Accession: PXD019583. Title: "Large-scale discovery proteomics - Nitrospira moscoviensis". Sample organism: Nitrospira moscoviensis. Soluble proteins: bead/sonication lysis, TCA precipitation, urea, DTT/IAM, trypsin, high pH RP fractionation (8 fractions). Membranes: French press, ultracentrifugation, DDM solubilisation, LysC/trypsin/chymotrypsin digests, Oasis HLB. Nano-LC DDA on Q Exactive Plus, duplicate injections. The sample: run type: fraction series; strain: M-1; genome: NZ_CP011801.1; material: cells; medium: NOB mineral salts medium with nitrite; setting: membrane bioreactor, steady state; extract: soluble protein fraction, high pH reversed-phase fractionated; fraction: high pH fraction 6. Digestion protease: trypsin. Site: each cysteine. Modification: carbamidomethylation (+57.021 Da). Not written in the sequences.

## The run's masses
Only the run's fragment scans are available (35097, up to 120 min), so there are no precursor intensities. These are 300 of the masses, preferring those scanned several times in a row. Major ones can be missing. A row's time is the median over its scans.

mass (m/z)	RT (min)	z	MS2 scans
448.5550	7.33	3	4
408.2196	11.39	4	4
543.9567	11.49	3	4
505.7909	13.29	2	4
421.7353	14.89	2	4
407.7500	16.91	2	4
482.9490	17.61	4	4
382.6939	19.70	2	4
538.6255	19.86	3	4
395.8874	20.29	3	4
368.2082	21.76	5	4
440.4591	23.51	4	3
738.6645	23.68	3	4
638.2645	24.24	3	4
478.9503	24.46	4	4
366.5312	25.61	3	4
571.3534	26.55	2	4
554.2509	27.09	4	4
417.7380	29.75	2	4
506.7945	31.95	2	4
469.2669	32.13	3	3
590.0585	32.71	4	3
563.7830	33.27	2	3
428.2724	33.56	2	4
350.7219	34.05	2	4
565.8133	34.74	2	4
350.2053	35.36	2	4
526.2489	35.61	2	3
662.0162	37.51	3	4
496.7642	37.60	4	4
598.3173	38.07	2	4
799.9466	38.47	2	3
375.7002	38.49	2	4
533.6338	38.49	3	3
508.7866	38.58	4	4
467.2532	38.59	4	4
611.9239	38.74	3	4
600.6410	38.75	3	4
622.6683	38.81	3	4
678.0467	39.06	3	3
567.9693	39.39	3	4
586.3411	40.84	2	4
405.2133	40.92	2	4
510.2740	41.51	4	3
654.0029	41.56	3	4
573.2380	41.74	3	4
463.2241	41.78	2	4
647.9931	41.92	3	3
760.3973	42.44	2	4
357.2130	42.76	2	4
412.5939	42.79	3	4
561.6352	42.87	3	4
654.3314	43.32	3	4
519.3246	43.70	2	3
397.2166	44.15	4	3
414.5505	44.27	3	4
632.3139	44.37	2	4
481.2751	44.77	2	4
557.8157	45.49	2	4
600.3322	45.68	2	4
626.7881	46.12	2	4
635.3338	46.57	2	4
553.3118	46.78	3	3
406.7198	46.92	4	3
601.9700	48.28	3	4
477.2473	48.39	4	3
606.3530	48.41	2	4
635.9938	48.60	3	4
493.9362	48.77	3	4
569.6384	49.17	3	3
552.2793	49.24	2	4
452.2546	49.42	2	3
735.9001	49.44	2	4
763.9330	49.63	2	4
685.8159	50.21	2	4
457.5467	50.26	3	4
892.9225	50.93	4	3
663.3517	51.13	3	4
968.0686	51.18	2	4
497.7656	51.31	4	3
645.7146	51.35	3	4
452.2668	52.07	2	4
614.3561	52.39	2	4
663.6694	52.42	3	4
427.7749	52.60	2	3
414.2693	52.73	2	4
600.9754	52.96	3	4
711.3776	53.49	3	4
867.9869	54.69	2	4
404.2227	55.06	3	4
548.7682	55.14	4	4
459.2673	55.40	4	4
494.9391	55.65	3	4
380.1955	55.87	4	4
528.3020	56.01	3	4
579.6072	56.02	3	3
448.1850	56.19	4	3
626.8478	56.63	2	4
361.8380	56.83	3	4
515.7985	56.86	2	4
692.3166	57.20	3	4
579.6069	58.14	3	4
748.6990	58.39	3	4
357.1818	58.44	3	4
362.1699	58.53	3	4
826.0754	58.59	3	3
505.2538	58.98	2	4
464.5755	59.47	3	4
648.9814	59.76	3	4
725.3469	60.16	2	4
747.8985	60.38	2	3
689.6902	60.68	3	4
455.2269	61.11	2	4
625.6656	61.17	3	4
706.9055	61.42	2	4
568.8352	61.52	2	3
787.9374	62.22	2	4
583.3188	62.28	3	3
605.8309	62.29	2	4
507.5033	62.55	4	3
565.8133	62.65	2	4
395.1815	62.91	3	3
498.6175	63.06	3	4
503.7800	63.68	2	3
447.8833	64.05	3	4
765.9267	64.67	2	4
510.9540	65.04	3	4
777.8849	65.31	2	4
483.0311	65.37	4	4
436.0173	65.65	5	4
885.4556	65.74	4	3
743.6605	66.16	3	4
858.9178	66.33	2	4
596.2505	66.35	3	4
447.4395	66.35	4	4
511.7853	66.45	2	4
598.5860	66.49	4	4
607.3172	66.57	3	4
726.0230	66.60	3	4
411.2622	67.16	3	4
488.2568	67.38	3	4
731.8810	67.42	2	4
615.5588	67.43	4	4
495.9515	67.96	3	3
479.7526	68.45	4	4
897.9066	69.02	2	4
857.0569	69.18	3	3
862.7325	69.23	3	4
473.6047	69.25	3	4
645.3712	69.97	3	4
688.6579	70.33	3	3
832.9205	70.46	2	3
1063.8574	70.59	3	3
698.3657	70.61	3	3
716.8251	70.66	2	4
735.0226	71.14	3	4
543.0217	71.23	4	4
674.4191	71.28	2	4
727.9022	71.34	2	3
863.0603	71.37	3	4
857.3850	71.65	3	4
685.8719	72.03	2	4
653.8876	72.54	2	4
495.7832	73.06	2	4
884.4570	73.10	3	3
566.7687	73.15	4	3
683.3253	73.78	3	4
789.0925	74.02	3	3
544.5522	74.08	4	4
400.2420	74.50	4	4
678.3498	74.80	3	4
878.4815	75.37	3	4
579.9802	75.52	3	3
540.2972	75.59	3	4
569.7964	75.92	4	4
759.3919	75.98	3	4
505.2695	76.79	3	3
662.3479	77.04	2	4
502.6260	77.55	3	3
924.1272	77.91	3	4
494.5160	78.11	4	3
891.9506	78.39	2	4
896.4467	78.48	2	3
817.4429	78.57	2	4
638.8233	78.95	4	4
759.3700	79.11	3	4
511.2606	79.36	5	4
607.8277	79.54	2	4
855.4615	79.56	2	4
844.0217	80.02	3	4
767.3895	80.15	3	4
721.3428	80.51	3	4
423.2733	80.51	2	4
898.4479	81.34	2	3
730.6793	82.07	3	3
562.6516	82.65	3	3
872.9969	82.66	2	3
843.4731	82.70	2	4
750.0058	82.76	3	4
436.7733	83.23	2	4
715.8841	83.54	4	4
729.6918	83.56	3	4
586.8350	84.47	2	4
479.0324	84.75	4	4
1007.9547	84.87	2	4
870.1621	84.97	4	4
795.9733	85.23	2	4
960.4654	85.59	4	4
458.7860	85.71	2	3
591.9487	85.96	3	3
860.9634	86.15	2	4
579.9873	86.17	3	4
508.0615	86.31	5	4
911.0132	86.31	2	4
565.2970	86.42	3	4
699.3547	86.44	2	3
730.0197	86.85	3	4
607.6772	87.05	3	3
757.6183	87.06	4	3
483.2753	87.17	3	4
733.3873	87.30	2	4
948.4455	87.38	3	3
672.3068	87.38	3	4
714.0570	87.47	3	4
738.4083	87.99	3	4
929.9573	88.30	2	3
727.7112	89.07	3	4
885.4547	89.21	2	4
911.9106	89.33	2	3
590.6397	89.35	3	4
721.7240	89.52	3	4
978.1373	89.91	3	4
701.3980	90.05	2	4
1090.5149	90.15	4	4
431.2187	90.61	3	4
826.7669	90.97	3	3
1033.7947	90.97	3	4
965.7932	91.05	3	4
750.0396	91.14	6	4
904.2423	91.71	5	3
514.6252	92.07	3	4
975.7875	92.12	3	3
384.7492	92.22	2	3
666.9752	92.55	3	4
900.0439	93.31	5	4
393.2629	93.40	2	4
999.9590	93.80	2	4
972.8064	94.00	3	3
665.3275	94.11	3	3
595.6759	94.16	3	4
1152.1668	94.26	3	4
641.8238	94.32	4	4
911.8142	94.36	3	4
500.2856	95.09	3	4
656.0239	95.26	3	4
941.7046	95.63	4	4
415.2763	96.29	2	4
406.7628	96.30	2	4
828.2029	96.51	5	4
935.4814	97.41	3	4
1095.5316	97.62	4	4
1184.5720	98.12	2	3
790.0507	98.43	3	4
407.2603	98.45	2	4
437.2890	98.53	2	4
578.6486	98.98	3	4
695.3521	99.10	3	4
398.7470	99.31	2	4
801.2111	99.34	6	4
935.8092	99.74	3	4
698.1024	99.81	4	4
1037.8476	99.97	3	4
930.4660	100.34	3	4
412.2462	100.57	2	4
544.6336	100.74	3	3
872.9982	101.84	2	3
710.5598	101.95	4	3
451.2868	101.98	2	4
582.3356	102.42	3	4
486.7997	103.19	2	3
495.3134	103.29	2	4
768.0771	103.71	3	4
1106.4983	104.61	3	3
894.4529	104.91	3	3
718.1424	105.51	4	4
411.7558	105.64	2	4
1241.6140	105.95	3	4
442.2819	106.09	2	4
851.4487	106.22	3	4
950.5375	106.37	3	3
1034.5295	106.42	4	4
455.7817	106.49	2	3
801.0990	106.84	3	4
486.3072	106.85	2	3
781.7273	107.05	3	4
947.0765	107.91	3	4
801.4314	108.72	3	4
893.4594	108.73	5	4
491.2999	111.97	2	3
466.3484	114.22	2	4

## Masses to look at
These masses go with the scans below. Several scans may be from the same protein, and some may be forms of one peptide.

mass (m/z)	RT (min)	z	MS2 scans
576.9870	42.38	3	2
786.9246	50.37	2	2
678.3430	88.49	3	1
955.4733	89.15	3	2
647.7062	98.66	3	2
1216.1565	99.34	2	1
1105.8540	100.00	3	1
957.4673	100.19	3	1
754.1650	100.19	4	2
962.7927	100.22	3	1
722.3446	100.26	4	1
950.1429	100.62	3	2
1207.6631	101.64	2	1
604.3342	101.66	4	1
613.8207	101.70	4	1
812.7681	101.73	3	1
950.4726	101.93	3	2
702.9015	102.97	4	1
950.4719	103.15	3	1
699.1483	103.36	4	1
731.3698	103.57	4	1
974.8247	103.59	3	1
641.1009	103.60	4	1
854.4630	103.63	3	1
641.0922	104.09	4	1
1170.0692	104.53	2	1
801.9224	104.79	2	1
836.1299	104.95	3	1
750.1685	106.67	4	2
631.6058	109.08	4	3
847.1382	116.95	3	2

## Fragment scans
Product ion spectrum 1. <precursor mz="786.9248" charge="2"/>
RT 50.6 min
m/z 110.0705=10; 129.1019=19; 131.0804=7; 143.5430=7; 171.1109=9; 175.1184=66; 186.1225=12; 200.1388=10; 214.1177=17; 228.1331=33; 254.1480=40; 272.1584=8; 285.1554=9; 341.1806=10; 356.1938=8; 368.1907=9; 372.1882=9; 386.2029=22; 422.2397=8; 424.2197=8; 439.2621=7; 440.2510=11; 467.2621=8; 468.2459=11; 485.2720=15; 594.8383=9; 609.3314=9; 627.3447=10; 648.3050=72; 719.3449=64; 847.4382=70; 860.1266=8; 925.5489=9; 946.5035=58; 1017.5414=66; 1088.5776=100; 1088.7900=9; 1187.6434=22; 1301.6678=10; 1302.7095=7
Interpretation: GTLNVAAVKAPGFGDR
Estimated confidence: firm
Fragment assignments: 1088.5776: y11 | 648.3050: y6 | 847.4382: y8 | 175.1184: y1 | 1017.5414: y10 | 719.3449: y7 | 946.5035: y9 | 254.1480: b3-H2O | 228.1331: int LN | 386.2029: b4 | 1187.6434: y12 | 214.1177: int NV | 485.2720: b5 | 186.1225: int NV-CO | 468.2459: b5-NH3 | 627.3447: b7 | 200.1388: int KA | 285.1554: int NVA | 925.5489: b10 | 609.3314: b7-H2O | 368.1907: b4-H2O | 171.1109: int VA | 467.2621: b5-H2O | 356.1938: int NVAA | 424.2197: y8++ | 272.1584: b3 | 131.0804: a2

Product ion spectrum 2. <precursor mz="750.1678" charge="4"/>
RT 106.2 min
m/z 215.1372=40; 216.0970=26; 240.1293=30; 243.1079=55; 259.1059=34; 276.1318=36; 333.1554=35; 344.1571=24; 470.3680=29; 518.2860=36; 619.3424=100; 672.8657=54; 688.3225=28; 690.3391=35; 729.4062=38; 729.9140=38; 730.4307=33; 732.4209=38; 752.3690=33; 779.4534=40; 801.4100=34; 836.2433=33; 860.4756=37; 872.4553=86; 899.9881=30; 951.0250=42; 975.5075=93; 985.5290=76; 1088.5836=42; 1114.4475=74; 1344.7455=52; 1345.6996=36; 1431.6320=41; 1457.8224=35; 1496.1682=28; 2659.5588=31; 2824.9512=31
Interpretation: KAMLEDIAILTGGQVISEDLGIKLENVK
Estimated confidence: good
Fragment assignments: 872.4553: b8 | 985.5290: b9 | 243.1079: int GGQ | 672.8657: y12++ | 1344.7455: y12 | 729.9140: y13++ 13C | 729.4062: y13++ | 1457.8224: y13 | 801.4100: b7 | 730.4307: y6 | 899.9881: y17++ | 688.3225: b6 | 216.0970: int TGG

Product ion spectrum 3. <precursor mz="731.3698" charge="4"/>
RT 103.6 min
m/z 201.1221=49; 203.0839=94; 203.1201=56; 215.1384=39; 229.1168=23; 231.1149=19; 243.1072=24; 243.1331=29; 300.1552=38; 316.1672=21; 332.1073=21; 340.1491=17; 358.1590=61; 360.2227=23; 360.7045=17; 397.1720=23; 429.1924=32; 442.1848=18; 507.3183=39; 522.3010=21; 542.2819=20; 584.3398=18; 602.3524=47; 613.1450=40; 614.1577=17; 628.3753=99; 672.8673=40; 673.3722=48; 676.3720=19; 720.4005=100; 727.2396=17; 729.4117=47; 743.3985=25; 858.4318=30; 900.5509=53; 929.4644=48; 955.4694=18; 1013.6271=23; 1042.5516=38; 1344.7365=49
Interpretation: AMLEDIAILTGGQVISEDLGIKLENVK plus an iron(III) ion in place of three protons (+52.911 Da), site not determined
Estimated confidence: tentative
Fragment assignments: 720.4005: y13-H2O++ | 203.0839: b2 | 358.1590: int EDL | 900.5509: y8 | 201.1221: int IS | 1344.7365: y12 | 673.3722: y12++ 13C | 729.4117: y13++ | 602.3524: y5 | 672.8673: y12++ | 613.1450: b5 | 507.3183: y9++ | 215.1384: int LT | 300.1552: int DIA | 243.1331: int LE | 243.1072: int GGQ | 360.2227: y3 | 1013.6271: y9 | 229.1168: int DI | 316.1672: b3 | 332.1073: int SED | 584.3398: y5-H2O | 340.1491: int EDL-H2O

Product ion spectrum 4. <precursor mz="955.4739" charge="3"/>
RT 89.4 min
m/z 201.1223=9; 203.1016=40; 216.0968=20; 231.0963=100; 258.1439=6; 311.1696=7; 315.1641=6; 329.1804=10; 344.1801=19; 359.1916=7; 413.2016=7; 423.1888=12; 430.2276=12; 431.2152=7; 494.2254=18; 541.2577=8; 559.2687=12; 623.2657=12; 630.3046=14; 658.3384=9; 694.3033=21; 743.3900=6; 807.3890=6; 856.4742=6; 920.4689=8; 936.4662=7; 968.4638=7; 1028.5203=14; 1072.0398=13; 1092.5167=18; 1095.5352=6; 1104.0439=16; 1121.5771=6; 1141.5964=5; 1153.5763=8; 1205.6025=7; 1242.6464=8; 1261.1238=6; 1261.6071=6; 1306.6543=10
Interpretation: TEISQVGTISANNDKTIGDLIAEAM[Oxidation]EK
Estimated confidence: firm
Fragment assignments: 231.0963: b2 | 203.1016: a2 | 694.3033: y6 | 216.0968: int SQ | 344.1801: b3 | 1092.5167: y10 | 494.2254: y4 | 1104.0439: y21++ | 1028.5203: y10-CH4SO | 630.3046: y6-CH4SO | 1072.0398: y21-CH4SO++ | 559.2687: b5 | 430.2276: y4-CH4SO | 423.1888: y3 | 623.2657: y5 | 1306.6543: y12 | 329.1804: int ISQ | 201.1223: int IS | 658.3384: b6 | 920.4689: y8 | 1242.6464: y12-CH4SO | 1153.5763: y22++ | 541.2577: b5-H2O | 413.2016: b4-H2O | 968.4638: y18++ | 311.1696: int ISQ-H2O | 1205.6025: y11 | 359.1916: y3-CH4SO | 936.4662: y18-CH4SO++ | 431.2152: b4 | 807.3890: y7 | 1095.5352: y21-NH3++ | 856.4742: y8-CH4SO | 315.1641: int SQV | 1261.1238: y24++ | 258.1439: y2-H2O | 1121.5771: b22++ | 743.3900: y7-CH4SO

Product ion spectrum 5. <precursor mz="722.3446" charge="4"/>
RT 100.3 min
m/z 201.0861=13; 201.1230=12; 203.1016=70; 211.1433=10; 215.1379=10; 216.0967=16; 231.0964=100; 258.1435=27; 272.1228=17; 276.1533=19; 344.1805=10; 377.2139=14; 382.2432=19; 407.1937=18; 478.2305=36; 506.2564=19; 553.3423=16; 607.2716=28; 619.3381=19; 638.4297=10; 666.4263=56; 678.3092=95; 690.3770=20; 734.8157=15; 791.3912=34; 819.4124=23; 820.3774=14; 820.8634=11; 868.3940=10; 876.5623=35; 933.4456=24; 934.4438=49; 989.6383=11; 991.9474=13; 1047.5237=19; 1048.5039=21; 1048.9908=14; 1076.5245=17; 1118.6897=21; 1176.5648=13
Interpretation: TEISQVGTISANNDKTIGDLIAEAMEK, carrying a calcium ion in place of two protons (+37.947 Da) at an undetermined site
Estimated confidence: tentative
Fragment assignments: 231.0964: b2 | 678.3092: y6 | 203.1016: a2 | 478.2305: y4 | 791.3912: y7 | 607.2716: y5 | 258.1435: y2-H2O | 276.1533: y2 | 407.1937: y3 | 272.1228: int AEA | 1076.5245: y10 | 216.0967: int SQ | 991.9474: b19++ | 201.0861: int AE | 201.1230: int IS | 215.1379: int TI | 344.1805: b3

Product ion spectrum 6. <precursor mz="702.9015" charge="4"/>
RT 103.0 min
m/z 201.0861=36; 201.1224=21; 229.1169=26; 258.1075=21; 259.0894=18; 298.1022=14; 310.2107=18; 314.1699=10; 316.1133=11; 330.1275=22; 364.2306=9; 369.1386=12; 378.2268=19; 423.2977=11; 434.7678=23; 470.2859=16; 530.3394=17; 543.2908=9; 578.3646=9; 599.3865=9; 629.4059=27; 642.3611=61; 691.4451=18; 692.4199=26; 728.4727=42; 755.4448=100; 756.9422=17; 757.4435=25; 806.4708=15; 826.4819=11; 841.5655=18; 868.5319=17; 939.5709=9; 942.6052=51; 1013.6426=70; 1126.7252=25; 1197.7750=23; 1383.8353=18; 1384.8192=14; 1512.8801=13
Interpretation: M[Oxidation]GKPLVIIAEEVEGEALATLVVNKLR
Estimated confidence: firm
Fragment assignments: 755.4448: b7 | 1013.6426: y9 | 642.3611: b6 | 942.6052: y8 | 728.4727: y6 | 201.0861: int AE | 629.4059: y5 | 692.4199: y13++ | 229.1169: int EV | 757.4435: y14++ 13C | 1126.7252: y10 | 434.7678: b8++ | 1197.7750: y11 | 330.1275: int AEE | 201.1224: int EV-CO | 258.1075: int GEA | 378.2268: b7++ | 1383.8353: y13 | 841.5655: y7 | 259.0894: int EE | 310.2107: int PLV | 691.4451: b7-CH4SO | 868.5319: b8 | 530.3394: y4 | 756.9422: y14++ | 470.2859: b9++ | 806.4708: y15++ | 298.1022: int EGE-H2O | 1512.8801: y14 | 316.1133: int EGE | 423.2977: int PLVI | 314.1699: int IAE | 578.3646: b6-CH4SO | 543.2908: b5 | 939.5709: b9 | 599.3865: y11++

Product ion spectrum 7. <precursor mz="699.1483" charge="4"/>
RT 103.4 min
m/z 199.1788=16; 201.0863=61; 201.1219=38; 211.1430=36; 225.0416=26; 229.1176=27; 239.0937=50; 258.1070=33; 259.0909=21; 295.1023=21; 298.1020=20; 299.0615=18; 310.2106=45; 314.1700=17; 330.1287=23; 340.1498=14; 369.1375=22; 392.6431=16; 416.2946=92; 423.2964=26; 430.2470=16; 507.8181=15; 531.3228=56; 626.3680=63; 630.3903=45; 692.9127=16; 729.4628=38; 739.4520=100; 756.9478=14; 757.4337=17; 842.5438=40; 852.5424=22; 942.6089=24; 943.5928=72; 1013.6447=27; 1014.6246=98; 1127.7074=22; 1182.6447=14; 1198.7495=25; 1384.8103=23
Interpretation: MGKPLVIIAEEVEGEALATLVVN[Deamidated]KLR
Estimated confidence: firm
Fragment assignments: 739.4520: b7 | 1014.6246: y9 | 416.2946: y3 | 943.5928: y8 | 626.3680: b6 | 201.0863: int AE | 531.3228: y4 | 630.3903: y5 | 310.2106: int PLV | 842.5438: y7 | 201.1219: int EV-CO | 729.4628: y6 | 211.1430: int PL | 258.1070: int GEA | 229.1176: int EV | 423.2964: int PLVI | 1198.7495: y11 | 330.1287: int AEE | 1384.8103: y13 | 1127.7074: y10 | 852.5424: b8 | 259.0909: int EE | 757.4337: y14++ | 314.1700: int IAE | 692.9127: y13++ | 507.8181: y9++

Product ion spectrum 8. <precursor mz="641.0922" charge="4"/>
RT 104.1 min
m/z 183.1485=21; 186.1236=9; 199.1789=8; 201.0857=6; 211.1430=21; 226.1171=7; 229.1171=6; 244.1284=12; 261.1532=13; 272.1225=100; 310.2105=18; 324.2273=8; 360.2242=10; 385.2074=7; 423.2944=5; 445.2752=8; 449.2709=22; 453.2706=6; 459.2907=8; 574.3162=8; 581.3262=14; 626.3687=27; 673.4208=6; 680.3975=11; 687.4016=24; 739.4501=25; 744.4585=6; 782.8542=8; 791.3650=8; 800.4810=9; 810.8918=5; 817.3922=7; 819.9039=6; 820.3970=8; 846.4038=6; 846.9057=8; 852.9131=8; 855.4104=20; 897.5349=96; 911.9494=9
Interpretation: MGKPLVIIAEEVEGEALATLVVNK and a calcium ion in place of two protons (+37.947 Da), position not fixed by the fragments
Estimated confidence: tentative
Fragment assignments: 626.3687: b6 | 739.4501: b7 | 855.4104: y16++ | 310.2105: int PLV | 261.1532: y2 | 244.1284: y2-NH3 | 360.2242: y3 | 911.9494: y17++ | 846.9057: y16-NH3++ | 459.2907: y4 | 852.9131: b16++ | 817.3922: b15++ | 673.4208: y6 | 744.4585: y7 | 846.4038: y16-H2O++ | 819.9039: y15++ | 423.2944: int PLVI | 810.8918: y15-H2O++

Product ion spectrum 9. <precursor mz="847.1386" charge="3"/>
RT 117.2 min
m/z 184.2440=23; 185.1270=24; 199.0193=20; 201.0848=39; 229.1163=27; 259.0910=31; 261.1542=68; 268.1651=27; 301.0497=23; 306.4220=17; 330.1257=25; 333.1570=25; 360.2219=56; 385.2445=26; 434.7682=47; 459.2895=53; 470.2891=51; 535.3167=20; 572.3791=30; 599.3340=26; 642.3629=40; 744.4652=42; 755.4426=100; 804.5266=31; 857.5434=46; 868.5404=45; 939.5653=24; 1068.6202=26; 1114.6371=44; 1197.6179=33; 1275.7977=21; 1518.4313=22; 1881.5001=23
Relative to scan 6, this peptide measures about 269.18 Da lighter. The peaks in common include that scan's b6, b7, b8, b8++, b9 and b9++. Shifted by that mass: scan 6's y4 to 261.1542 (y2 here), y5 to 360.2219 (y3 here), y6 to 459.2895 (y4 here), y7 to 572.3791 (y5 here), y9 to 744.4652 (y7 here).
Interpretation: M[Oxidation]GKPLVIIAEEVEGEALATLVVNK
Estimated confidence: firm
Fragment assignments: 755.4426: b7 | 261.1542: y2 | 360.2219: y3 | 459.2895: y4 | 470.2891: b9++ | 434.7682: b8++ | 857.5434: y8 | 868.5404: b8 | 1114.6371: y11 | 744.4652: y7 | 642.3629: b6 | 201.0848: int AE | 804.5266: b8-CH4SO | 259.0910: int EE | 572.3791: y5 | 229.1163: int EV | 1068.6202: b10 | 599.3340: b11++ | 385.2445: int ATLV | 330.1257: int AEE | 333.1570: b3 | 185.1270: int IA | 939.5653: b9

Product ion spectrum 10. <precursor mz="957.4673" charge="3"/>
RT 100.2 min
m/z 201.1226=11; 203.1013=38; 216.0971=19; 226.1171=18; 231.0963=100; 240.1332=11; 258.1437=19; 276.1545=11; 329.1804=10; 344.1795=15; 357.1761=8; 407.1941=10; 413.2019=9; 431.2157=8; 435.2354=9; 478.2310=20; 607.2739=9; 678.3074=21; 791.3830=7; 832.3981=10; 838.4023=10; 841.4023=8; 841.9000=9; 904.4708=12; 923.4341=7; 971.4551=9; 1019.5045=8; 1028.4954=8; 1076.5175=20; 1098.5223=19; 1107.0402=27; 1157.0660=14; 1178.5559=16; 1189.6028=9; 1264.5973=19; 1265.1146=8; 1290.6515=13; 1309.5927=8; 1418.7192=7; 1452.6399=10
Against scan 4, the neutral mass is about 5.98 Da heavier. The peaks in common include scan 4's b2, b3 and b4. Moved by the same mass, divided by the ion's charge: that scan's y18++ to 971.4551, y21++ to 1107.0402.
Interpretation: TEISQVGTISANNDKTIGDLIAEAMEK plus a sodium ion in place of a proton (+21.982 Da), site not determined
Estimated confidence: good
Fragment assignments: 231.0963: b2 | 203.1013: a2 | 1107.0402: y21++ | 678.3074: y6 | 1076.5175: y10 | 478.2310: y4 | 258.1437: y2-H2O | 1098.5223: y21-NH3++ | 216.0971: int SQ | 344.1795: b3 | 1290.6515: y12 | 904.4708: y8 | 276.1545: y2 | 201.1226: int IS | 329.1804: int ISQ | 832.3981: b16-H2O++ | 407.1941: y3 | 1452.6399: b14 | 413.2019: b4-H2O | 1189.6028: y11 | 607.2739: y5 | 841.9000: b16++ 13C | 971.4551: y18++ | 1019.5045: y9 | 431.2157: b4 | 841.4023: b16++ | 791.3830: y7

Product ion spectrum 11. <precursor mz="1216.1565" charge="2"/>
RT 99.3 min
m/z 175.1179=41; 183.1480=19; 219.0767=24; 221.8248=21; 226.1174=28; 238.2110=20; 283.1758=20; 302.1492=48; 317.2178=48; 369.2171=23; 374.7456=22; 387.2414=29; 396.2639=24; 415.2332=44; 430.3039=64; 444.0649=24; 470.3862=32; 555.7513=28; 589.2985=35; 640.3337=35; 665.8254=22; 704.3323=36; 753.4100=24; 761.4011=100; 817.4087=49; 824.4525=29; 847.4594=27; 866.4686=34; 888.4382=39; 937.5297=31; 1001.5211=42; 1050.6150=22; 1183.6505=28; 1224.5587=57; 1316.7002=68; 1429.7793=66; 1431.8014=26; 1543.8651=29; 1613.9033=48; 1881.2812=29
Interpretation: KAM[Oxidation]LEDIAILTGGQVISEDLGIK picked at isotope +1
Estimated confidence: good
Fragment assignments: 761.4011: y7 | 1316.7002: y13 | 1429.7793: y14 | 430.3039: y4 | 817.4087: b7 | 317.2178: y3 | 1613.9033: y16 | 1001.5211: b9 | 888.4382: b8 | 704.3323: b6 | 589.2985: b5 | 937.5297: b9-CH4SO | 824.4525: b8-CH4SO | 1183.6505: parent-CH4SO++ | 753.4100: b7-CH4SO | 219.0767: int AM[Oxidation] | 1050.6150: b10-CH4SO | 283.1758: b3-CH4SO

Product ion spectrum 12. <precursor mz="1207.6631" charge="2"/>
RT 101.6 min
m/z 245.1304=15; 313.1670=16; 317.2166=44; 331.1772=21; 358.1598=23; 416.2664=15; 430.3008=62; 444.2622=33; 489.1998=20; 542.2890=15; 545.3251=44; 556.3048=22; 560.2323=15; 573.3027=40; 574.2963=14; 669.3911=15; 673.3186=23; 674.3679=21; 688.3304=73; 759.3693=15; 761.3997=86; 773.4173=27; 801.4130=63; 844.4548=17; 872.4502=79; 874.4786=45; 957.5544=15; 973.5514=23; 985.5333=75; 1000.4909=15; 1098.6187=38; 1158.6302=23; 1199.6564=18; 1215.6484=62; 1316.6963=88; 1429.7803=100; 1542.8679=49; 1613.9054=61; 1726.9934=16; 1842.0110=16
Compared with scan 2, the neutral mass is about 583.33 Da lighter. Recurring here: that scan's b6, b7, b8 and b9. Shifted by that mass: scan 2's y12 to 761.3997 (y7 here), y13 to 874.4786 (y8 here).
Interpretation: KAMLEDIAILTGGQVISEDLGIK
Estimated confidence: firm
Fragment assignments: 1429.7803: y14 | 1316.6963: y13 | 761.3997: y7 | 872.4502: b8 | 985.5333: b9 | 688.3304: b6 | 801.4130: b7 | 1215.6484: y12 | 430.3008: y4 | 1613.9054: y16 | 1542.8679: y15 | 874.4786: y8 | 317.2166: y3 | 545.3251: y5 | 573.3027: b5 | 1098.6187: b10 | 444.2622: b4 | 773.4173: a7 | 973.5514: y9 | 358.1598: int LED | 1158.6302: y11 | 331.1772: b3 | 674.3679: y6 | 489.1998: int MLED | 1199.6564: b11 | 844.4548: a8 | 1726.9934: y17 | 313.1670: b3-H2O | 1842.0110: y18 | 416.2664: a4 | 245.1304: int ML

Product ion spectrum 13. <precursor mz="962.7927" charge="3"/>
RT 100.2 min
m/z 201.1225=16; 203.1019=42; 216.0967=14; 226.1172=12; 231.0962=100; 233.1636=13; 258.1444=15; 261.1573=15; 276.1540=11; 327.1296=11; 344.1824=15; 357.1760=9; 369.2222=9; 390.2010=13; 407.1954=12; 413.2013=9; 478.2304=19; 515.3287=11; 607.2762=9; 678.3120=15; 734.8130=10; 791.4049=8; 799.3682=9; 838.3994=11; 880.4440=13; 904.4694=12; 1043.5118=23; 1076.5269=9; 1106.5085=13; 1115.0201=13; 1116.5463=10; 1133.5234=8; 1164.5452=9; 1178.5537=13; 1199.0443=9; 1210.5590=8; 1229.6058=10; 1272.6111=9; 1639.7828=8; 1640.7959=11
Interpretation: TEISQVGTISANNDKTIGDLIAEAMEK + a calcium ion in place of two protons (+37.947 Da) (site open)
Estimated confidence: tentative
Fragment assignments: 231.0962: b2 | 203.1019: a2 | 478.2304: y4 | 201.1225: int IS | 258.1444: y2-H2O | 344.1824: b3 | 678.3120: y6 | 216.0967: int SQ | 1106.5085: y21-NH3++ | 1115.0201: y21++ | 407.1954: y3 | 904.4694: y8 | 276.1540: y2 | 607.2762: y5 | 799.3682: b8-NH3 | 1076.5269: y10 | 413.2013: b4-H2O | 1164.5452: y22++ | 791.4049: y7

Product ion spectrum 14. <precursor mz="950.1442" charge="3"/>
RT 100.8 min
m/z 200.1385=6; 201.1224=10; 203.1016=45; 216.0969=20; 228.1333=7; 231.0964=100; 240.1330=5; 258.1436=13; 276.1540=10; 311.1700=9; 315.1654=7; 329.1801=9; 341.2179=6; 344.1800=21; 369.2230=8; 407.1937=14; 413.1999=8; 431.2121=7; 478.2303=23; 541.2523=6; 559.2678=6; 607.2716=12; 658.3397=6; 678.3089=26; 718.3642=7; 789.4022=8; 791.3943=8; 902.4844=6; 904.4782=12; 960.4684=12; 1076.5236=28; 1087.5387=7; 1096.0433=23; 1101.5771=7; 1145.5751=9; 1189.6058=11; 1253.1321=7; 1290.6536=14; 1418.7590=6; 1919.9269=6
Relative to scan 4, the neutral mass is about 15.99 Da lighter. Shared peaks include scan 4's b2, b3, b4, b5 and b6. Moved by the same mass: that scan's y3 to 407.1937, y4 to 478.2303, y5 to 607.2716, y6 to 678.3089, y7 to 791.3943.
Interpretation: TEISQVGTISANNDKTIGDLIAEAMEK
Estimated confidence: firm
Fragment assignments: 231.0964: b2 | 203.1016: a2 | 1076.5236: y10 | 678.3089: y6 | 478.2303: y4 | 1096.0433: y21++ | 344.1800: b3 | 216.0969: int SQ | 1290.6536: y12 | 407.1937: y3 | 258.1436: y2-H2O | 960.4684: y18++ | 904.4782: y8 | 607.2716: y5 | 1189.6058: y11 | 201.1224: int IS | 276.1540: y2 | 311.1700: int ISQ-H2O | 329.1801: int ISQ | 1145.5751: y22++ | 791.3943: y7 | 413.1999: b4-H2O | 1253.1321: y24++ | 1087.5387: y21-NH3++ | 315.1654: int SQV | 228.1333: int QV | 431.2121: b4 | 658.3397: b6 | 1919.9269: y18 | 200.1385: int QV-CO | 1418.7590: y13 | 559.2678: b5

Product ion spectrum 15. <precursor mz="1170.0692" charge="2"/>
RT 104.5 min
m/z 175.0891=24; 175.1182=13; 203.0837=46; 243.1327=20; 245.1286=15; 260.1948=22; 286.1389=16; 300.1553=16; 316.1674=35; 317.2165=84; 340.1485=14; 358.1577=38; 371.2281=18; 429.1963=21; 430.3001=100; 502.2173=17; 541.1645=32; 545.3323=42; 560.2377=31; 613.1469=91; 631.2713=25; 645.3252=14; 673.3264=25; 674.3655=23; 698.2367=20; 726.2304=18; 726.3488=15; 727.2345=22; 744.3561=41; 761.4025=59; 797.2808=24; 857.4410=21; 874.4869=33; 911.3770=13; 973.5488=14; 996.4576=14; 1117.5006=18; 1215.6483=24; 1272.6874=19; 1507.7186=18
Compared with scan 12, the neutral mass is about 75.19 Da lighter. Shared peaks include scan 12's y3, y4, y5, y6, y7, y8, y9 and y12. Moved by the same mass: scan 12's b6 to 613.1469 (b5 here), b7 to 726.2304 (b6 here), b8 to 797.2808 (b7 here).
Interpretation: AMLEDIAILTGGQVISEDLGIK + an iron(III) ion in place of three protons (+52.911 Da) (site open)
Estimated confidence: good
Fragment assignments: 430.3001: y4 | 613.1469: b5 | 317.2165: y3 | 761.4025: y7 | 203.0837: b2 | 545.3323: y5 | 358.1577: int EDL | 316.1674: b3 | 874.4869: y8 | 1215.6483: y12 | 797.2808: b7 | 175.0891: a2 | 674.3655: y6 | 260.1948: y2 | 698.2367: a6 | 726.2304: b6 | 286.1389: int DLG | 300.1553: int DIA | 245.1286: int ML | 340.1485: int EDL-H2O | 973.5488: y9

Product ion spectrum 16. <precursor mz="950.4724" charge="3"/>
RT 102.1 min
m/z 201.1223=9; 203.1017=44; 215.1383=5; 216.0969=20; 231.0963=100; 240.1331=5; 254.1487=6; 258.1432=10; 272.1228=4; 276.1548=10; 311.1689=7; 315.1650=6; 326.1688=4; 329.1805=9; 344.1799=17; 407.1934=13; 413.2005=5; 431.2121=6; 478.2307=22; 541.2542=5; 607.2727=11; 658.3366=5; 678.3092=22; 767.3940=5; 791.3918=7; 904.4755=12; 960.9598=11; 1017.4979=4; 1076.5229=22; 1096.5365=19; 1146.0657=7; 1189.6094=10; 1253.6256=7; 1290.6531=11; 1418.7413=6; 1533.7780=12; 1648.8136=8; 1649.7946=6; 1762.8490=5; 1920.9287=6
Against scan 14, this peptide measures about 0.98 Da heavier. Recurring here: that scan's y5, y6, y7, y8, y10, y11, y12 and y13. Shifted by that mass, divided by the ion's charge: that scan's y18 to 1920.9287, y18++ to 960.9598, y21++ to 1096.5365, y22++ to 1146.0657, y24++ to 1253.6256.
Interpretation: TEISQVGTISANN[Deamidated]DKTIGDLIAEAMEK
Estimated confidence: good
Other candidates: TEISQVGTISAN[Deamidated]NDKTIGDLIAEAMEK, speculative
Fragment assignments under the best match: 231.0963: b2 | 203.1017: a2 | 478.2307: y4 | 678.3092: y6 | 1076.5229: y10 | 216.0969: int SQ | 1096.5365: y21++ | 344.1799: b3 | 407.1934: y3 | 1533.7780: y14 | 904.4755: y8 | 960.9598: y18++ | 1290.6531: y12 | 607.2727: y5 | 258.1432: y2-H2O | 1189.6094: y11 | 276.1548: y2 | 201.1223: int IS | 329.1805: int ISQ | 1648.8136: y15 | 311.1689: int ISQ-H2O | 791.3918: y7 | 1253.6256: y24++ | 1146.0657: y22++ | 431.2121: b4 | 315.1650: int SQV | 1920.9287: y18 | 1418.7413: y13 | 658.3366: b6 | 541.2542: b5-H2O | 767.3940: y14++ | 413.2005: b4-H2O | 1762.8490: y16 | 215.1383: int TI | 272.1228: int AEA | 326.1688: b3-H2O | 1017.4979: y19++

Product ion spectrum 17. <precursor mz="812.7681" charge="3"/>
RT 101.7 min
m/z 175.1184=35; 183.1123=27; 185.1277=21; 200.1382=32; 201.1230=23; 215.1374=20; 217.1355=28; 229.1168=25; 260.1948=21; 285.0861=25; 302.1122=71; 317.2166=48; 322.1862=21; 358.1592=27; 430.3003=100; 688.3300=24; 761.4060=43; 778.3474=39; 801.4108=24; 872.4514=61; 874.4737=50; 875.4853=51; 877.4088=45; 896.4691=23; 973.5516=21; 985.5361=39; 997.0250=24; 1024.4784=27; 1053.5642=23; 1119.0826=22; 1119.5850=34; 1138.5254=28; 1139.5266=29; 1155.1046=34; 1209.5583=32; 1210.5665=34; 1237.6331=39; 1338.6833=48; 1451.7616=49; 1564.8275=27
Interpretation: unknown

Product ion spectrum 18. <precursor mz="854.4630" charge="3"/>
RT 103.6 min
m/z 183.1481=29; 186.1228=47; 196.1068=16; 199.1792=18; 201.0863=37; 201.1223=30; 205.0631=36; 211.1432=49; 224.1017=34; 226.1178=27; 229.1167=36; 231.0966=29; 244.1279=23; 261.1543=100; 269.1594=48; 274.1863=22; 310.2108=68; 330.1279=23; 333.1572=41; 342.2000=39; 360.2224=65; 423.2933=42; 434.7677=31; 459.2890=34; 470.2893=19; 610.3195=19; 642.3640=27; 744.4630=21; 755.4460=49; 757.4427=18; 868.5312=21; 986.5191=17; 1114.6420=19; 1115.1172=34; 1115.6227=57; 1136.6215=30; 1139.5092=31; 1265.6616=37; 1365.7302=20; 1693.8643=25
Relative to scan 9, this peptide measures about 21.97 Da heavier. Shared peaks include scan 9's b7, b8, b8++, b9++, y2, y3, y4 and y7. Moved by the same mass: that scan's y11 to 1136.6215.
Interpretation: M[Oxidation]GKPLVIIAEEVEGEALATLVVNK with a sodium ion in place of a proton (+21.982 Da) (unlocalised)
Estimated confidence: good
Fragment assignments: 261.1543: y2 | 310.2108: int PLV | 360.2224: y3 | 1115.6227: y21++ 13C | 211.1432: int PL | 755.4460: b7 | 269.1594: b3-CH4SO | 186.1228: int GK | 423.2933: int PLVI | 333.1572: b3 | 201.0863: int AE | 1265.6616: y12 | 229.1167: int EV | 205.0631: b2 | 459.2890: y4 | 1115.1172: y21++ | 434.7677: b8++ | 1136.6215: y11 | 201.1223: int EV-CO | 183.1481: int PL-CO | 642.3640: b6 | 1693.8643: y16 | 330.1279: int AEE | 244.1279: y2-NH3 | 744.4630: y7 | 868.5312: b8 | 470.2893: b9++

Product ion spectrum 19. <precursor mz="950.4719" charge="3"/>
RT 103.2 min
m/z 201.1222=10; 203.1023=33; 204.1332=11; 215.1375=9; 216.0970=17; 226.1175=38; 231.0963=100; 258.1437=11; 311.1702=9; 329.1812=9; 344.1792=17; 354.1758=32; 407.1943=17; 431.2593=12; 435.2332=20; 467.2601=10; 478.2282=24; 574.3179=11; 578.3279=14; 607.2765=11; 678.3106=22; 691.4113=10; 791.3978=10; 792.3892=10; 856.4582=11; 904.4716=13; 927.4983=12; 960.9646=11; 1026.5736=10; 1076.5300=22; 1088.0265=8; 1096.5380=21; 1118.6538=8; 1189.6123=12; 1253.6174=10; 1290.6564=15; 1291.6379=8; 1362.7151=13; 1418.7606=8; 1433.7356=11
Same precursor as scan 16. A modification may sit on another residue here, which would move the fragments between the two sites. Recurring here: that scan's y8, y10, y11, y12, y13, y18++, y21++ and y24++.
Interpretation: TEISQVGTISAN[Deamidated]NDKTIGDLIAEAMEK
Estimated confidence: tentative
Other candidates: TEISQVGTISANN[Deamidated]DKTIGDLIAEAMEK, tentative
Fragment assignments under the best match: 231.0963: b2 | 203.1023: a2 | 478.2282: y4 | 1076.5300: y10 | 678.3106: y6 | 1096.5380: y21++ | 344.1792: b3 | 216.0970: int SQ | 407.1943: y3 | 1290.6564: y12 | 904.4716: y8 | 1189.6123: y11 | 607.2765: y5 | 258.1437: y2-H2O | 960.9646: y18++ | 201.1222: int IS | 1253.6174: y24++ | 791.3978: y7 | 215.1375: int TI | 329.1812: int ISQ | 311.1702: int ISQ-H2O | 1088.0265: y21-NH3++ | 1418.7606: y13

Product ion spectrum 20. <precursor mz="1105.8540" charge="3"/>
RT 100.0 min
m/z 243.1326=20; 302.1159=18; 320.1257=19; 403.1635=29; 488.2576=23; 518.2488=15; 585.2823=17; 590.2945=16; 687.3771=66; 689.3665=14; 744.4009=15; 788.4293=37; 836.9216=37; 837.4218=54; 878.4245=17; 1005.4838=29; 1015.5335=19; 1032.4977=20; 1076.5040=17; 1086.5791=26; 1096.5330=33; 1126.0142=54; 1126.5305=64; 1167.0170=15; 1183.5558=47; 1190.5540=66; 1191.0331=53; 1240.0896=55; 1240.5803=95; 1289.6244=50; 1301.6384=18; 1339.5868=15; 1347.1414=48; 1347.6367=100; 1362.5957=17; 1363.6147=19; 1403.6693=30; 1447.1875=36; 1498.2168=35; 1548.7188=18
Interpretation: SMTTSLDVVEGMQFDRGYISPYFVTNAER picked at isotope +2
Estimated confidence: good
Fragment assignments: 1347.6367: y23++ 13C | 1190.5540: y20++ | 1240.0896: y21++ | 837.4218: y14++ 13C | 1126.0142: y19++ | 1289.6244: y22++ | 1347.1414: y23++ | 1183.5558: y10 | 836.9216: y14++ | 1447.1875: y25++ | 1096.5330: y9 | 1403.6693: y24++ | 403.1635: b4-H2O | 1032.4977: y27+++ | 320.1257: b3 | 302.1159: b3-H2O | 1362.5957: b13-NH3 | 590.2945: y5 | 689.3665: y6

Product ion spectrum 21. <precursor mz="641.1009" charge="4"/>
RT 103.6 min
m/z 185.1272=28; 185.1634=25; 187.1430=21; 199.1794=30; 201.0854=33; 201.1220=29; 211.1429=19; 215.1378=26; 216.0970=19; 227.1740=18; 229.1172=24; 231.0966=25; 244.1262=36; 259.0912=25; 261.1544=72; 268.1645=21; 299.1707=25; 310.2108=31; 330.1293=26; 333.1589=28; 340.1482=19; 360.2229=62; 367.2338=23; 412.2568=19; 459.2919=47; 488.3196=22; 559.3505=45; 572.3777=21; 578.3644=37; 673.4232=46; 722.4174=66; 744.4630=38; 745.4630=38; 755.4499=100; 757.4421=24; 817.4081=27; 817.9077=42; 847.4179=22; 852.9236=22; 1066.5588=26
Interpretation: M[Oxidation]GKPLVIIAEEVEGEALATLVVNK with a sodium ion in place of a proton (+21.982 Da); the site is not settled
Estimated confidence: tentative
Fragment assignments: 755.4499: b7 | 261.1544: y2 | 360.2229: y3 | 459.2919: y4 | 673.4232: y6 | 817.9077: b15++ 13C | 744.4630: y7 | 578.3644: b6-CH4SO | 244.1262: y2-NH3 | 310.2108: int PLV | 333.1589: b3 | 817.4081: b15++ | 330.1293: int AEE | 852.9236: b16++ | 847.4179: y16++ | 572.3777: y5

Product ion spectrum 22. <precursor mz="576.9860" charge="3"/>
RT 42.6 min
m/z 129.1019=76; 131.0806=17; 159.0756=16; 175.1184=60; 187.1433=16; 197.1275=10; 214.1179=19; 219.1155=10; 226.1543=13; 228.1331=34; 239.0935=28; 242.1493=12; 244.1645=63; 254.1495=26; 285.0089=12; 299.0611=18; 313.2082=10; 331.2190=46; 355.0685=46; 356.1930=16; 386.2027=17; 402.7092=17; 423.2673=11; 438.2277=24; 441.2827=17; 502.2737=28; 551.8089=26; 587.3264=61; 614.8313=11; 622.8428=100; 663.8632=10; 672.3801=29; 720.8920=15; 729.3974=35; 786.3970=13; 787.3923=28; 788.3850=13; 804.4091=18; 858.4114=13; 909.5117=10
Against scan 1, this peptide measures about 156.10 Da heavier. Shared peaks include that scan's b4 and y1. Shifted by that mass, divided by the ion's charge: scan 1's y6 to 804.4091 (y7 here), y8++ to 502.2737 (y9++ here).
Interpretation: GTLNVAAVKAPGFGDRR
Estimated confidence: firm
Fragment assignments: 622.8428: y12++ | 244.1645: a3 | 587.3264: y11++ | 175.1184: y1 | 331.2190: y2 | 729.3974: y14++ | 228.1331: int LN | 672.3801: y13++ | 502.2737: y9++ | 254.1495: b3-H2O | 551.8089: y10++ | 438.2277: y8++ | 214.1179: int NV | 804.4091: y7 | 131.0806: a2 | 402.7092: y7++ | 386.2027: b4 | 159.0756: b2 | 356.1930: int NVAA | 720.8920: y14-NH3++ | 858.4114: y8-NH3 | 786.3970: y7-H2O | 242.1493: int VAA | 663.8632: y13-NH3++ | 313.2082: y2-H2O

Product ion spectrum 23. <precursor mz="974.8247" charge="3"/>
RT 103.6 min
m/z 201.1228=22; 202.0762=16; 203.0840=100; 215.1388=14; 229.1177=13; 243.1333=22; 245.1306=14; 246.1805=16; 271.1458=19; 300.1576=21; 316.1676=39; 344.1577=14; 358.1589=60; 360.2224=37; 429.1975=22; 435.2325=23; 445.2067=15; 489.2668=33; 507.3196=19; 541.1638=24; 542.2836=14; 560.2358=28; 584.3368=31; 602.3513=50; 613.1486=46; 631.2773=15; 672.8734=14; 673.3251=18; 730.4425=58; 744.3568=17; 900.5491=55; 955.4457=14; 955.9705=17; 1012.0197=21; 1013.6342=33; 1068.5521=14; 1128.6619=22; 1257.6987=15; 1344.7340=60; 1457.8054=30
Interpretation: no reliable match

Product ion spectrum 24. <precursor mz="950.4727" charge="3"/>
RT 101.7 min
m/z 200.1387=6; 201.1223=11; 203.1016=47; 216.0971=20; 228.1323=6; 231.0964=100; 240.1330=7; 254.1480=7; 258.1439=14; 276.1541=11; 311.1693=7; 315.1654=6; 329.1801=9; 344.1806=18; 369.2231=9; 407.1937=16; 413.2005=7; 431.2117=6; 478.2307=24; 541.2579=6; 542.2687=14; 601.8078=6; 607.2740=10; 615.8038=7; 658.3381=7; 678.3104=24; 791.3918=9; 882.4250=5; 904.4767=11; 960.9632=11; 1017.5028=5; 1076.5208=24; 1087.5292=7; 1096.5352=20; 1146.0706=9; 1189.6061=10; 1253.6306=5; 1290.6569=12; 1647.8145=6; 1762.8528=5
Same precursor as scan 16 and at about the same time. A modification may sit on another residue here, which would move the fragments between the two sites. Recurring here: scan 16's y10, y11, y12, y16, y18++, y19++, y21++ and y22++.
Interpretation: TEISQVGTISAN[Deamidated]NDKTIGDLIAEAMEK
Estimated confidence: fair
Other candidates: TEISQVGTISANN[Deamidated]DKTIGDLIAEAMEK, speculative
Fragment assignments under the best match: 231.0964: b2 | 203.1016: a2 | 1076.5208: y10 | 478.2307: y4 | 678.3104: y6 | 216.0971: int SQ | 1096.5352: y21++ | 344.1806: b3 | 407.1937: y3 | 258.1439: y2-H2O | 1290.6569: y12 | 276.1541: y2 | 201.1223: int IS | 960.9632: y18++ | 904.4767: y8 | 607.2740: y5 | 1189.6061: y11 | 1146.0706: y22++ | 329.1801: int ISQ | 791.3918: y7 | 1087.5292: y21-H2O++ | 311.1693: int ISQ-H2O | 413.2005: b4-H2O | 658.3381: b6 | 315.1654: int SQV | 431.2117: b4 | 200.1387: int QV-CO | 541.2579: b5-H2O | 1647.8145: y15 | 228.1323: int QV | 1762.8528: y16 | 1017.5028: y19++

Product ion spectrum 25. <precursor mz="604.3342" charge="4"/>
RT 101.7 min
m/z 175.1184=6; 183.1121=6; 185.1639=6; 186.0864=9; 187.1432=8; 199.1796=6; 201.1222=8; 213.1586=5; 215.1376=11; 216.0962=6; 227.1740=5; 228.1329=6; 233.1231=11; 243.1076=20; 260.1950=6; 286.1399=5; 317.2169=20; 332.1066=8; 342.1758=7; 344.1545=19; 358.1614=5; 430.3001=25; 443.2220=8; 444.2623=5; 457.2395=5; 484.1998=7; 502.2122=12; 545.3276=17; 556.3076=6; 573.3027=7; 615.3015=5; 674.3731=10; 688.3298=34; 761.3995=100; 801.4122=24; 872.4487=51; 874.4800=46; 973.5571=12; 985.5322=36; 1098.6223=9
Same neutral mass as scan 12, in a different charge state and at about the same time. The peaks in common include scan 12's b10, y3, y4, y5, y6, y7, y8 and y9.
Interpretation: KAMLEDIAILTGGQVISEDLGIK
Estimated confidence: firm
Fragment assignments: 761.3995: y7 | 872.4487: b8 | 874.4800: y8 | 985.5322: b9 | 688.3298: b6 | 430.3001: y4 | 801.4122: b7 | 317.2169: y3 | 243.1076: int GGQ | 344.1545: int TGGQ | 545.3276: y5 | 973.5571: y9 | 215.1376: int LT | 674.3731: y6 | 186.0864: int GQ | 1098.6223: b10 | 332.1066: int SED | 187.1432: int LT-CO | 201.1222: int IS | 573.3027: b5 | 342.1758: int GGQV | 228.1329: int QV | 183.1121: b2-NH3 | 260.1950: y2 | 199.1796: int IL-CO | 216.0962: int TGG | 185.1639: int VI-CO | 286.1399: int DLG | 444.2623: b4 | 213.1586: int VI | 227.1740: int IL | 358.1614: int LED

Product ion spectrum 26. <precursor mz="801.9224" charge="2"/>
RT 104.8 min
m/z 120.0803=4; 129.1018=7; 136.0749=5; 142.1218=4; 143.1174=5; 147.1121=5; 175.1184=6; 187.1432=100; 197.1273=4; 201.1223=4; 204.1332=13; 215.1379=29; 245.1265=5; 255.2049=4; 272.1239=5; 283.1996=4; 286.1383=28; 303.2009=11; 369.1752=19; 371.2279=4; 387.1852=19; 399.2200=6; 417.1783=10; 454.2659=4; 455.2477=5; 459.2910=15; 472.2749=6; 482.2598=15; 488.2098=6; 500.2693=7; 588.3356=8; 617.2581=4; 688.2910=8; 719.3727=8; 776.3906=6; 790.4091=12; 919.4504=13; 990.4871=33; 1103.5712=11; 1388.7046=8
Interpretation: TIGDLIAEAMEK[Formyl]VGK
Estimated confidence: good
Fragment assignments: 187.1432: a2 | 990.4871: y9 | 215.1379: b2 | 286.1383: int EK[Formyl] | 369.1752: b4-H2O | 387.1852: b4 | 459.2910: y4 | 482.2598: b5-H2O | 204.1332: y2 | 919.4504: y8 | 790.4091: y7 | 1103.5712: y10 | 303.2009: y3 | 417.1783: int MEK[Formyl] | 719.3727: y6 | 1388.7046: y13 | 588.3356: y5 | 129.1018: y1-H2O | 500.2693: b5 | 472.2749: a5 | 399.2200: int IGDL | 147.1121: y1 | 272.1239: int AEA | 197.1273: b2-H2O

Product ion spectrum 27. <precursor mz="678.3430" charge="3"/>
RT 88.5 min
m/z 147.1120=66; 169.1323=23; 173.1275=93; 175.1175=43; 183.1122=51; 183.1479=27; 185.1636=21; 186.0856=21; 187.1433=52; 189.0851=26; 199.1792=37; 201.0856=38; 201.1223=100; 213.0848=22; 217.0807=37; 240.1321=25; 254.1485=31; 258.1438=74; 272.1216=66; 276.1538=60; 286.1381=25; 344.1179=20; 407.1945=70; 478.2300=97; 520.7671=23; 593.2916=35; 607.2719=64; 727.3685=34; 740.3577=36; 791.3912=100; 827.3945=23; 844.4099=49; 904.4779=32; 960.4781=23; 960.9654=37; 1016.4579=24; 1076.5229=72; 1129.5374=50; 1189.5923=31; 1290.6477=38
Compared with scan 14, this peptide measures about 815.40 Da lighter. Recurring here: that scan's y2, y3, y4, y5, y7, y8, y10 and y12.
Interpretation: ISANNDKTIGDLIAEAMEK
Estimated confidence: firm
Fragment assignments: 201.1223: b2 | 791.3912: y7 | 478.2300: y4 | 173.1275: a2 | 258.1438: y2-H2O | 1076.5229: y10 | 407.1945: y3 | 272.1216: int AEA | 147.1120: y1 | 607.2719: y5 | 276.1538: y2 | 183.1122: b2-H2O | 1129.5374: b11 | 844.4099: b8 | 201.0856: int AE | 1290.6477: y12 | 904.4779: y8 | 254.1485: b3-H2O | 286.1381: int IGD | 186.0856: int AN | 344.1179: int NND

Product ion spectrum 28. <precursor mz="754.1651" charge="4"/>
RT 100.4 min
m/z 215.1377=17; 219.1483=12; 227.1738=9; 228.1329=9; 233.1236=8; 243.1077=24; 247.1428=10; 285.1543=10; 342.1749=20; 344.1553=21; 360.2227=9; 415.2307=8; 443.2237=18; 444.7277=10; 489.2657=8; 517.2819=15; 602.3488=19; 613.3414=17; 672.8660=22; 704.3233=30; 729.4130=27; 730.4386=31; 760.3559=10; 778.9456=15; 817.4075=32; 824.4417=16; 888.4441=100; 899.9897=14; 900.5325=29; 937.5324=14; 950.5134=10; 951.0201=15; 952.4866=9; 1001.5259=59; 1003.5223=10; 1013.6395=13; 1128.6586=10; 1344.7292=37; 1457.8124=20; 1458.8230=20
Compared with scan 2, this peptide measures about 15.99 Da heavier. Shared peaks include that scan's y6, y12, y12++, y13, y13++ and y17++. Shifted by that mass: that scan's b6 to 704.3233, b7 to 817.4075, b8 to 888.4441, b9 to 1001.5259.
Interpretation: KAM[Oxidation]LEDIAILTGGQVISEDLGIKLENVK
Estimated confidence: firm
Fragment assignments: 888.4441: b8 | 1001.5259: b9 | 1344.7292: y12 | 817.4075: b7 | 730.4386: y6 | 704.3233: b6 | 900.5325: y8 | 729.4130: y13++ | 243.1077: int GGQ | 672.8660: y12++ | 344.1553: b6-NH3++ | 1458.8230: y13 13C | 342.1749: int GGQV | 1457.8124: y13 | 602.3488: y5 | 443.2237: b4-NH3 | 215.1377: int LT | 824.4417: b8-CH4SO | 951.0201: y18++ 13C | 778.9456: y14++ | 937.5324: b9-CH4SO | 899.9897: y17++ | 1013.6395: y9 | 950.5134: y18++ | 285.1543: int GQV | 1128.6586: y10 | 444.7277: b8++ | 227.1738: int IL | 360.2227: y3 | 228.1329: int QV | 489.2657: y4

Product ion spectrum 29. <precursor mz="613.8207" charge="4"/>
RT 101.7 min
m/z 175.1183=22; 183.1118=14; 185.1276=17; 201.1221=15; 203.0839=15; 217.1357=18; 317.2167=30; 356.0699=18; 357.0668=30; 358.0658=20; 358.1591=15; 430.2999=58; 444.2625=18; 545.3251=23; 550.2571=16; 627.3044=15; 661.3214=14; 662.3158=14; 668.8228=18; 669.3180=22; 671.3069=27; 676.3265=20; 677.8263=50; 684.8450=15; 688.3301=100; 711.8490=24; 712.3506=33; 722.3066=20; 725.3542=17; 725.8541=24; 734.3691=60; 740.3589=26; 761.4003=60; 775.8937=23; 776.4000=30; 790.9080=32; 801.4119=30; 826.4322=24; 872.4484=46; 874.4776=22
Interpretation: not identified

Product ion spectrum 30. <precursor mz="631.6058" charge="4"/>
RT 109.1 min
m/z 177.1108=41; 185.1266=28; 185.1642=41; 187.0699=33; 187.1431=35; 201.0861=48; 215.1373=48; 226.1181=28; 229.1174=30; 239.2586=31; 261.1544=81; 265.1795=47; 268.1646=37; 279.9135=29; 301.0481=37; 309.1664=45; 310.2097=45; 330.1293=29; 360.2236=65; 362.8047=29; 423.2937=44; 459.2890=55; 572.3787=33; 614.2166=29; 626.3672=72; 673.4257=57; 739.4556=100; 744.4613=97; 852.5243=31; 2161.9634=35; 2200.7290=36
Compared with scan 9, the neutral mass is about 16.00 Da lighter. Recurring here: that scan's y2, y3, y4, y5 and y7. Shifted by that mass: that scan's b6 to 626.3672, b7 to 739.4556, b8 to 852.5243.
Interpretation: MGKPLVIIAEEVEGEALATLVVNK
Estimated confidence: good
Fragment assignments: 739.4556: b7 | 744.4613: y7 | 261.1544: y2 | 626.3672: b6 | 360.2236: y3 | 673.4257: y6 | 459.2890: y4 | 215.1373: int TL | 201.0861: int AE | 310.2097: int PLV | 423.2937: int PLVI | 187.1431: int TL-CO | 187.0699: int EG | 572.3787: y5 | 852.5243: b8 | 229.1174: int EV | 330.1293: int AEE | 185.1266: int IA

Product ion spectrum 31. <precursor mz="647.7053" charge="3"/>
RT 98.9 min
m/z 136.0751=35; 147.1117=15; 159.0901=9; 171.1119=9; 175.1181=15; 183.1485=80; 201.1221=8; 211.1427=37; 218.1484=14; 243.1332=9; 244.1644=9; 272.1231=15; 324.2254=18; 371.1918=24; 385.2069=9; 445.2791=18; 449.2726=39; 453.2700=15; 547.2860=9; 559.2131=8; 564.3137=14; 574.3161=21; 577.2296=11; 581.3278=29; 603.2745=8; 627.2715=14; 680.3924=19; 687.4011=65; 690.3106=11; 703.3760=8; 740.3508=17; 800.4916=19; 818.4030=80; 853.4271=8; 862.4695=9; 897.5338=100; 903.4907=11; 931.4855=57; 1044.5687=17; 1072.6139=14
Interpretation: KISSMK[Formyl]DLLPILEQVAK
Estimated confidence: good
Fragment assignments: 897.5338: y8 | 818.4030: b7 | 183.1485: int LP-CO | 687.4011: y6 | 931.4855: b8 | 449.2726: y8++ | 211.1427: int LP | 581.3278: int PILEQ | 371.1918: int LEQ | 574.3161: y5 | 680.3924: int PILEQV | 324.2254: int LLP | 1044.5687: b9 | 453.2700: int PILE | 147.1117: y1 | 272.1231: int K[Formyl]D | 218.1484: y2 | 903.4907: a8 | 243.1332: int LE | 171.1119: int VA | 385.2069: int K[Formyl]DL | 547.2860: b5 | 703.3760: b6 | 201.1221: y2-NH3

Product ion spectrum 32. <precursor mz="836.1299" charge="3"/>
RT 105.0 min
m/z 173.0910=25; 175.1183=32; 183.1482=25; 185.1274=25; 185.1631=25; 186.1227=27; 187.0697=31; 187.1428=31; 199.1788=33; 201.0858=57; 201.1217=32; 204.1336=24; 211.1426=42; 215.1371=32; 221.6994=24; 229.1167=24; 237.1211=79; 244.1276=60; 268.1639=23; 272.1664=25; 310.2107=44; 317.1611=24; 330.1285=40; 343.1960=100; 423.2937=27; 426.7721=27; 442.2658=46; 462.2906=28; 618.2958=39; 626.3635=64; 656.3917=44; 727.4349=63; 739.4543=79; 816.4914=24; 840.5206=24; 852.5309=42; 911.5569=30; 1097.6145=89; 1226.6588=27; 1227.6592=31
Against scan 30, this peptide measures about 17.03 Da lighter. Shared peaks include that scan's b6, b7 and b8. Shifted by that mass: that scan's y2 to 244.1276, y3 to 343.1960, y4 to 442.2658, y6 to 656.3917, y7 to 727.4349.
Interpretation: MGKPLVIIAEEVEGEALATLVVN[Ammonia-loss]K
Estimated confidence: fair
Fragment assignments: 343.1960: y3 | 1097.6145: y11 | 739.4543: b7 | 626.3635: b6 | 727.4349: y7 | 244.1276: y2 | 201.0858: int AE | 442.2658: y4 | 656.3917: y6 | 310.2107: int PLV | 211.1426: int PL | 852.5309: b8 | 330.1285: int AEE | 201.1217: int EV-CO | 215.1371: int TL | 1227.6592: y12 13C | 187.0697: int EG | 187.1428: int TL-CO | 911.5569: y9 | 462.2906: b9++ | 423.2937: int PLVI | 1226.6588: y12 | 426.7721: b8++ | 186.1227: int GK | 183.1482: int PL-CO | 173.0910: int AT | 185.1274: int IA | 840.5206: y8 | 317.1611: b3 | 229.1167: int EV

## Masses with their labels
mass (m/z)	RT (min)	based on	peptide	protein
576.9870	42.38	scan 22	GTLNVAAVKAPGFGDRR	groEL
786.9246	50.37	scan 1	GTLNVAAVKAPGFGDR	groEL
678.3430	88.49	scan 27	ISANNDKTIGDLIAEAMEK	groEL
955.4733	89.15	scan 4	TEISQVGTISANNDKTIGDLIAEAM[Oxidation]EK	groEL
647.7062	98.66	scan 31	KISSMK[Formyl]DLLPILEQVAK	groEL
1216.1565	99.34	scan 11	KAM[Oxidation]LEDIAILTGGQVISEDLGIK picked at isotope +1	groEL
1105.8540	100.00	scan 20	SMTTSLDVVEGMQFDRGYISPYFVTNAER picked at isotope +2	groEL
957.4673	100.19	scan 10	TEISQVGTISANNDKTIGDLIAEAMEK plus a sodium ion in place of a proton (+21.982 Da), site not determined	groEL
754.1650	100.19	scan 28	KAM[Oxidation]LEDIAILTGGQVISEDLGIKLENVK	groEL
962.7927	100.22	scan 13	TEISQVGTISANNDKTIGDLIAEAMEK and a calcium ion in place of two protons (+37.947 Da), position not fixed by the fragments (only a guess)	groEL, if the peptide is right
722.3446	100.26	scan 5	TEISQVGTISANNDKTIGDLIAEAMEK plus a calcium ion in place of two protons (+37.947 Da), site not determined (only a guess)	groEL, if the peptide is right
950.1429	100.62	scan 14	TEISQVGTISANNDKTIGDLIAEAMEK	groEL
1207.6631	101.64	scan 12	KAMLEDIAILTGGQVISEDLGIK	groEL
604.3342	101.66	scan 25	KAMLEDIAILTGGQVISEDLGIK	groEL
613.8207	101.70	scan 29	unlabelled	-
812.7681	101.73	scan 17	unlabelled	-
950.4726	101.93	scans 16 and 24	TEISQVGTISANN[Deamidated]DKTIGDLIAEAMEK (site uncertain)	groEL
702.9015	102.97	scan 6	M[Oxidation]GKPLVIIAEEVEGEALATLVVNKLR	groEL
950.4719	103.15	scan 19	TEISQVGTISAN[Deamidated]NDKTIGDLIAEAMEK (site uncertain)	groEL
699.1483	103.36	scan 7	MGKPLVIIAEEVEGEALATLVVN[Deamidated]KLR	groEL
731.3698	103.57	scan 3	AMLEDIAILTGGQVISEDLGIKLENVK plus an iron(III) ion in place of three protons (+52.911 Da), site not determined (only a guess)	groEL, if the peptide is right
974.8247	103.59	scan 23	unlabelled	-
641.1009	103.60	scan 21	M[Oxidation]GKPLVIIAEEVEGEALATLVVNK, carrying a sodium ion in place of a proton (+21.982 Da) at an undetermined site (only a guess)	groEL, if the peptide is right
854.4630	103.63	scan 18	M[Oxidation]GKPLVIIAEEVEGEALATLVVNK with a sodium ion in place of a proton (+21.982 Da) (unlocalised)	groEL
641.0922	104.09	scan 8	MGKPLVIIAEEVEGEALATLVVNK with a calcium ion in place of two protons (+37.947 Da) (unlocalised) (only a guess)	groEL, if the peptide is right
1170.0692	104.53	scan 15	AMLEDIAILTGGQVISEDLGIK + an iron(III) ion in place of three protons (+52.911 Da) (site open)	groEL
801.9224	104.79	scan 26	TIGDLIAEAMEK[Formyl]VGK	groEL
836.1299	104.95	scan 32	MGKPLVIIAEEVEGEALATLVVN[Ammonia-loss]K (uncertain)	groEL, if the peptide is right
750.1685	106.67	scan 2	KAMLEDIAILTGGQVISEDLGIKLENVK	groEL
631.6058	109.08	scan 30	MGKPLVIIAEEVEGEALATLVVNK	groEL
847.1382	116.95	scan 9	M[Oxidation]GKPLVIIAEEVEGEALATLVVNK	groEL

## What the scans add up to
- Scans 1, 2, 4, 6, 7, 9, 10, 11, 12, 14, 15, 16, 18, 19, 20, 22, 24, 25, 26, 27, 28, 30 and 31: 12 peptides of Chaperonin GroEL (groEL, A0A0K2G9S5). These scans cover residues 141-170, 181-209 and 225-312 of its 545 residues. Scans 3, 5, 8, 13, 21 and 32 may belong here too.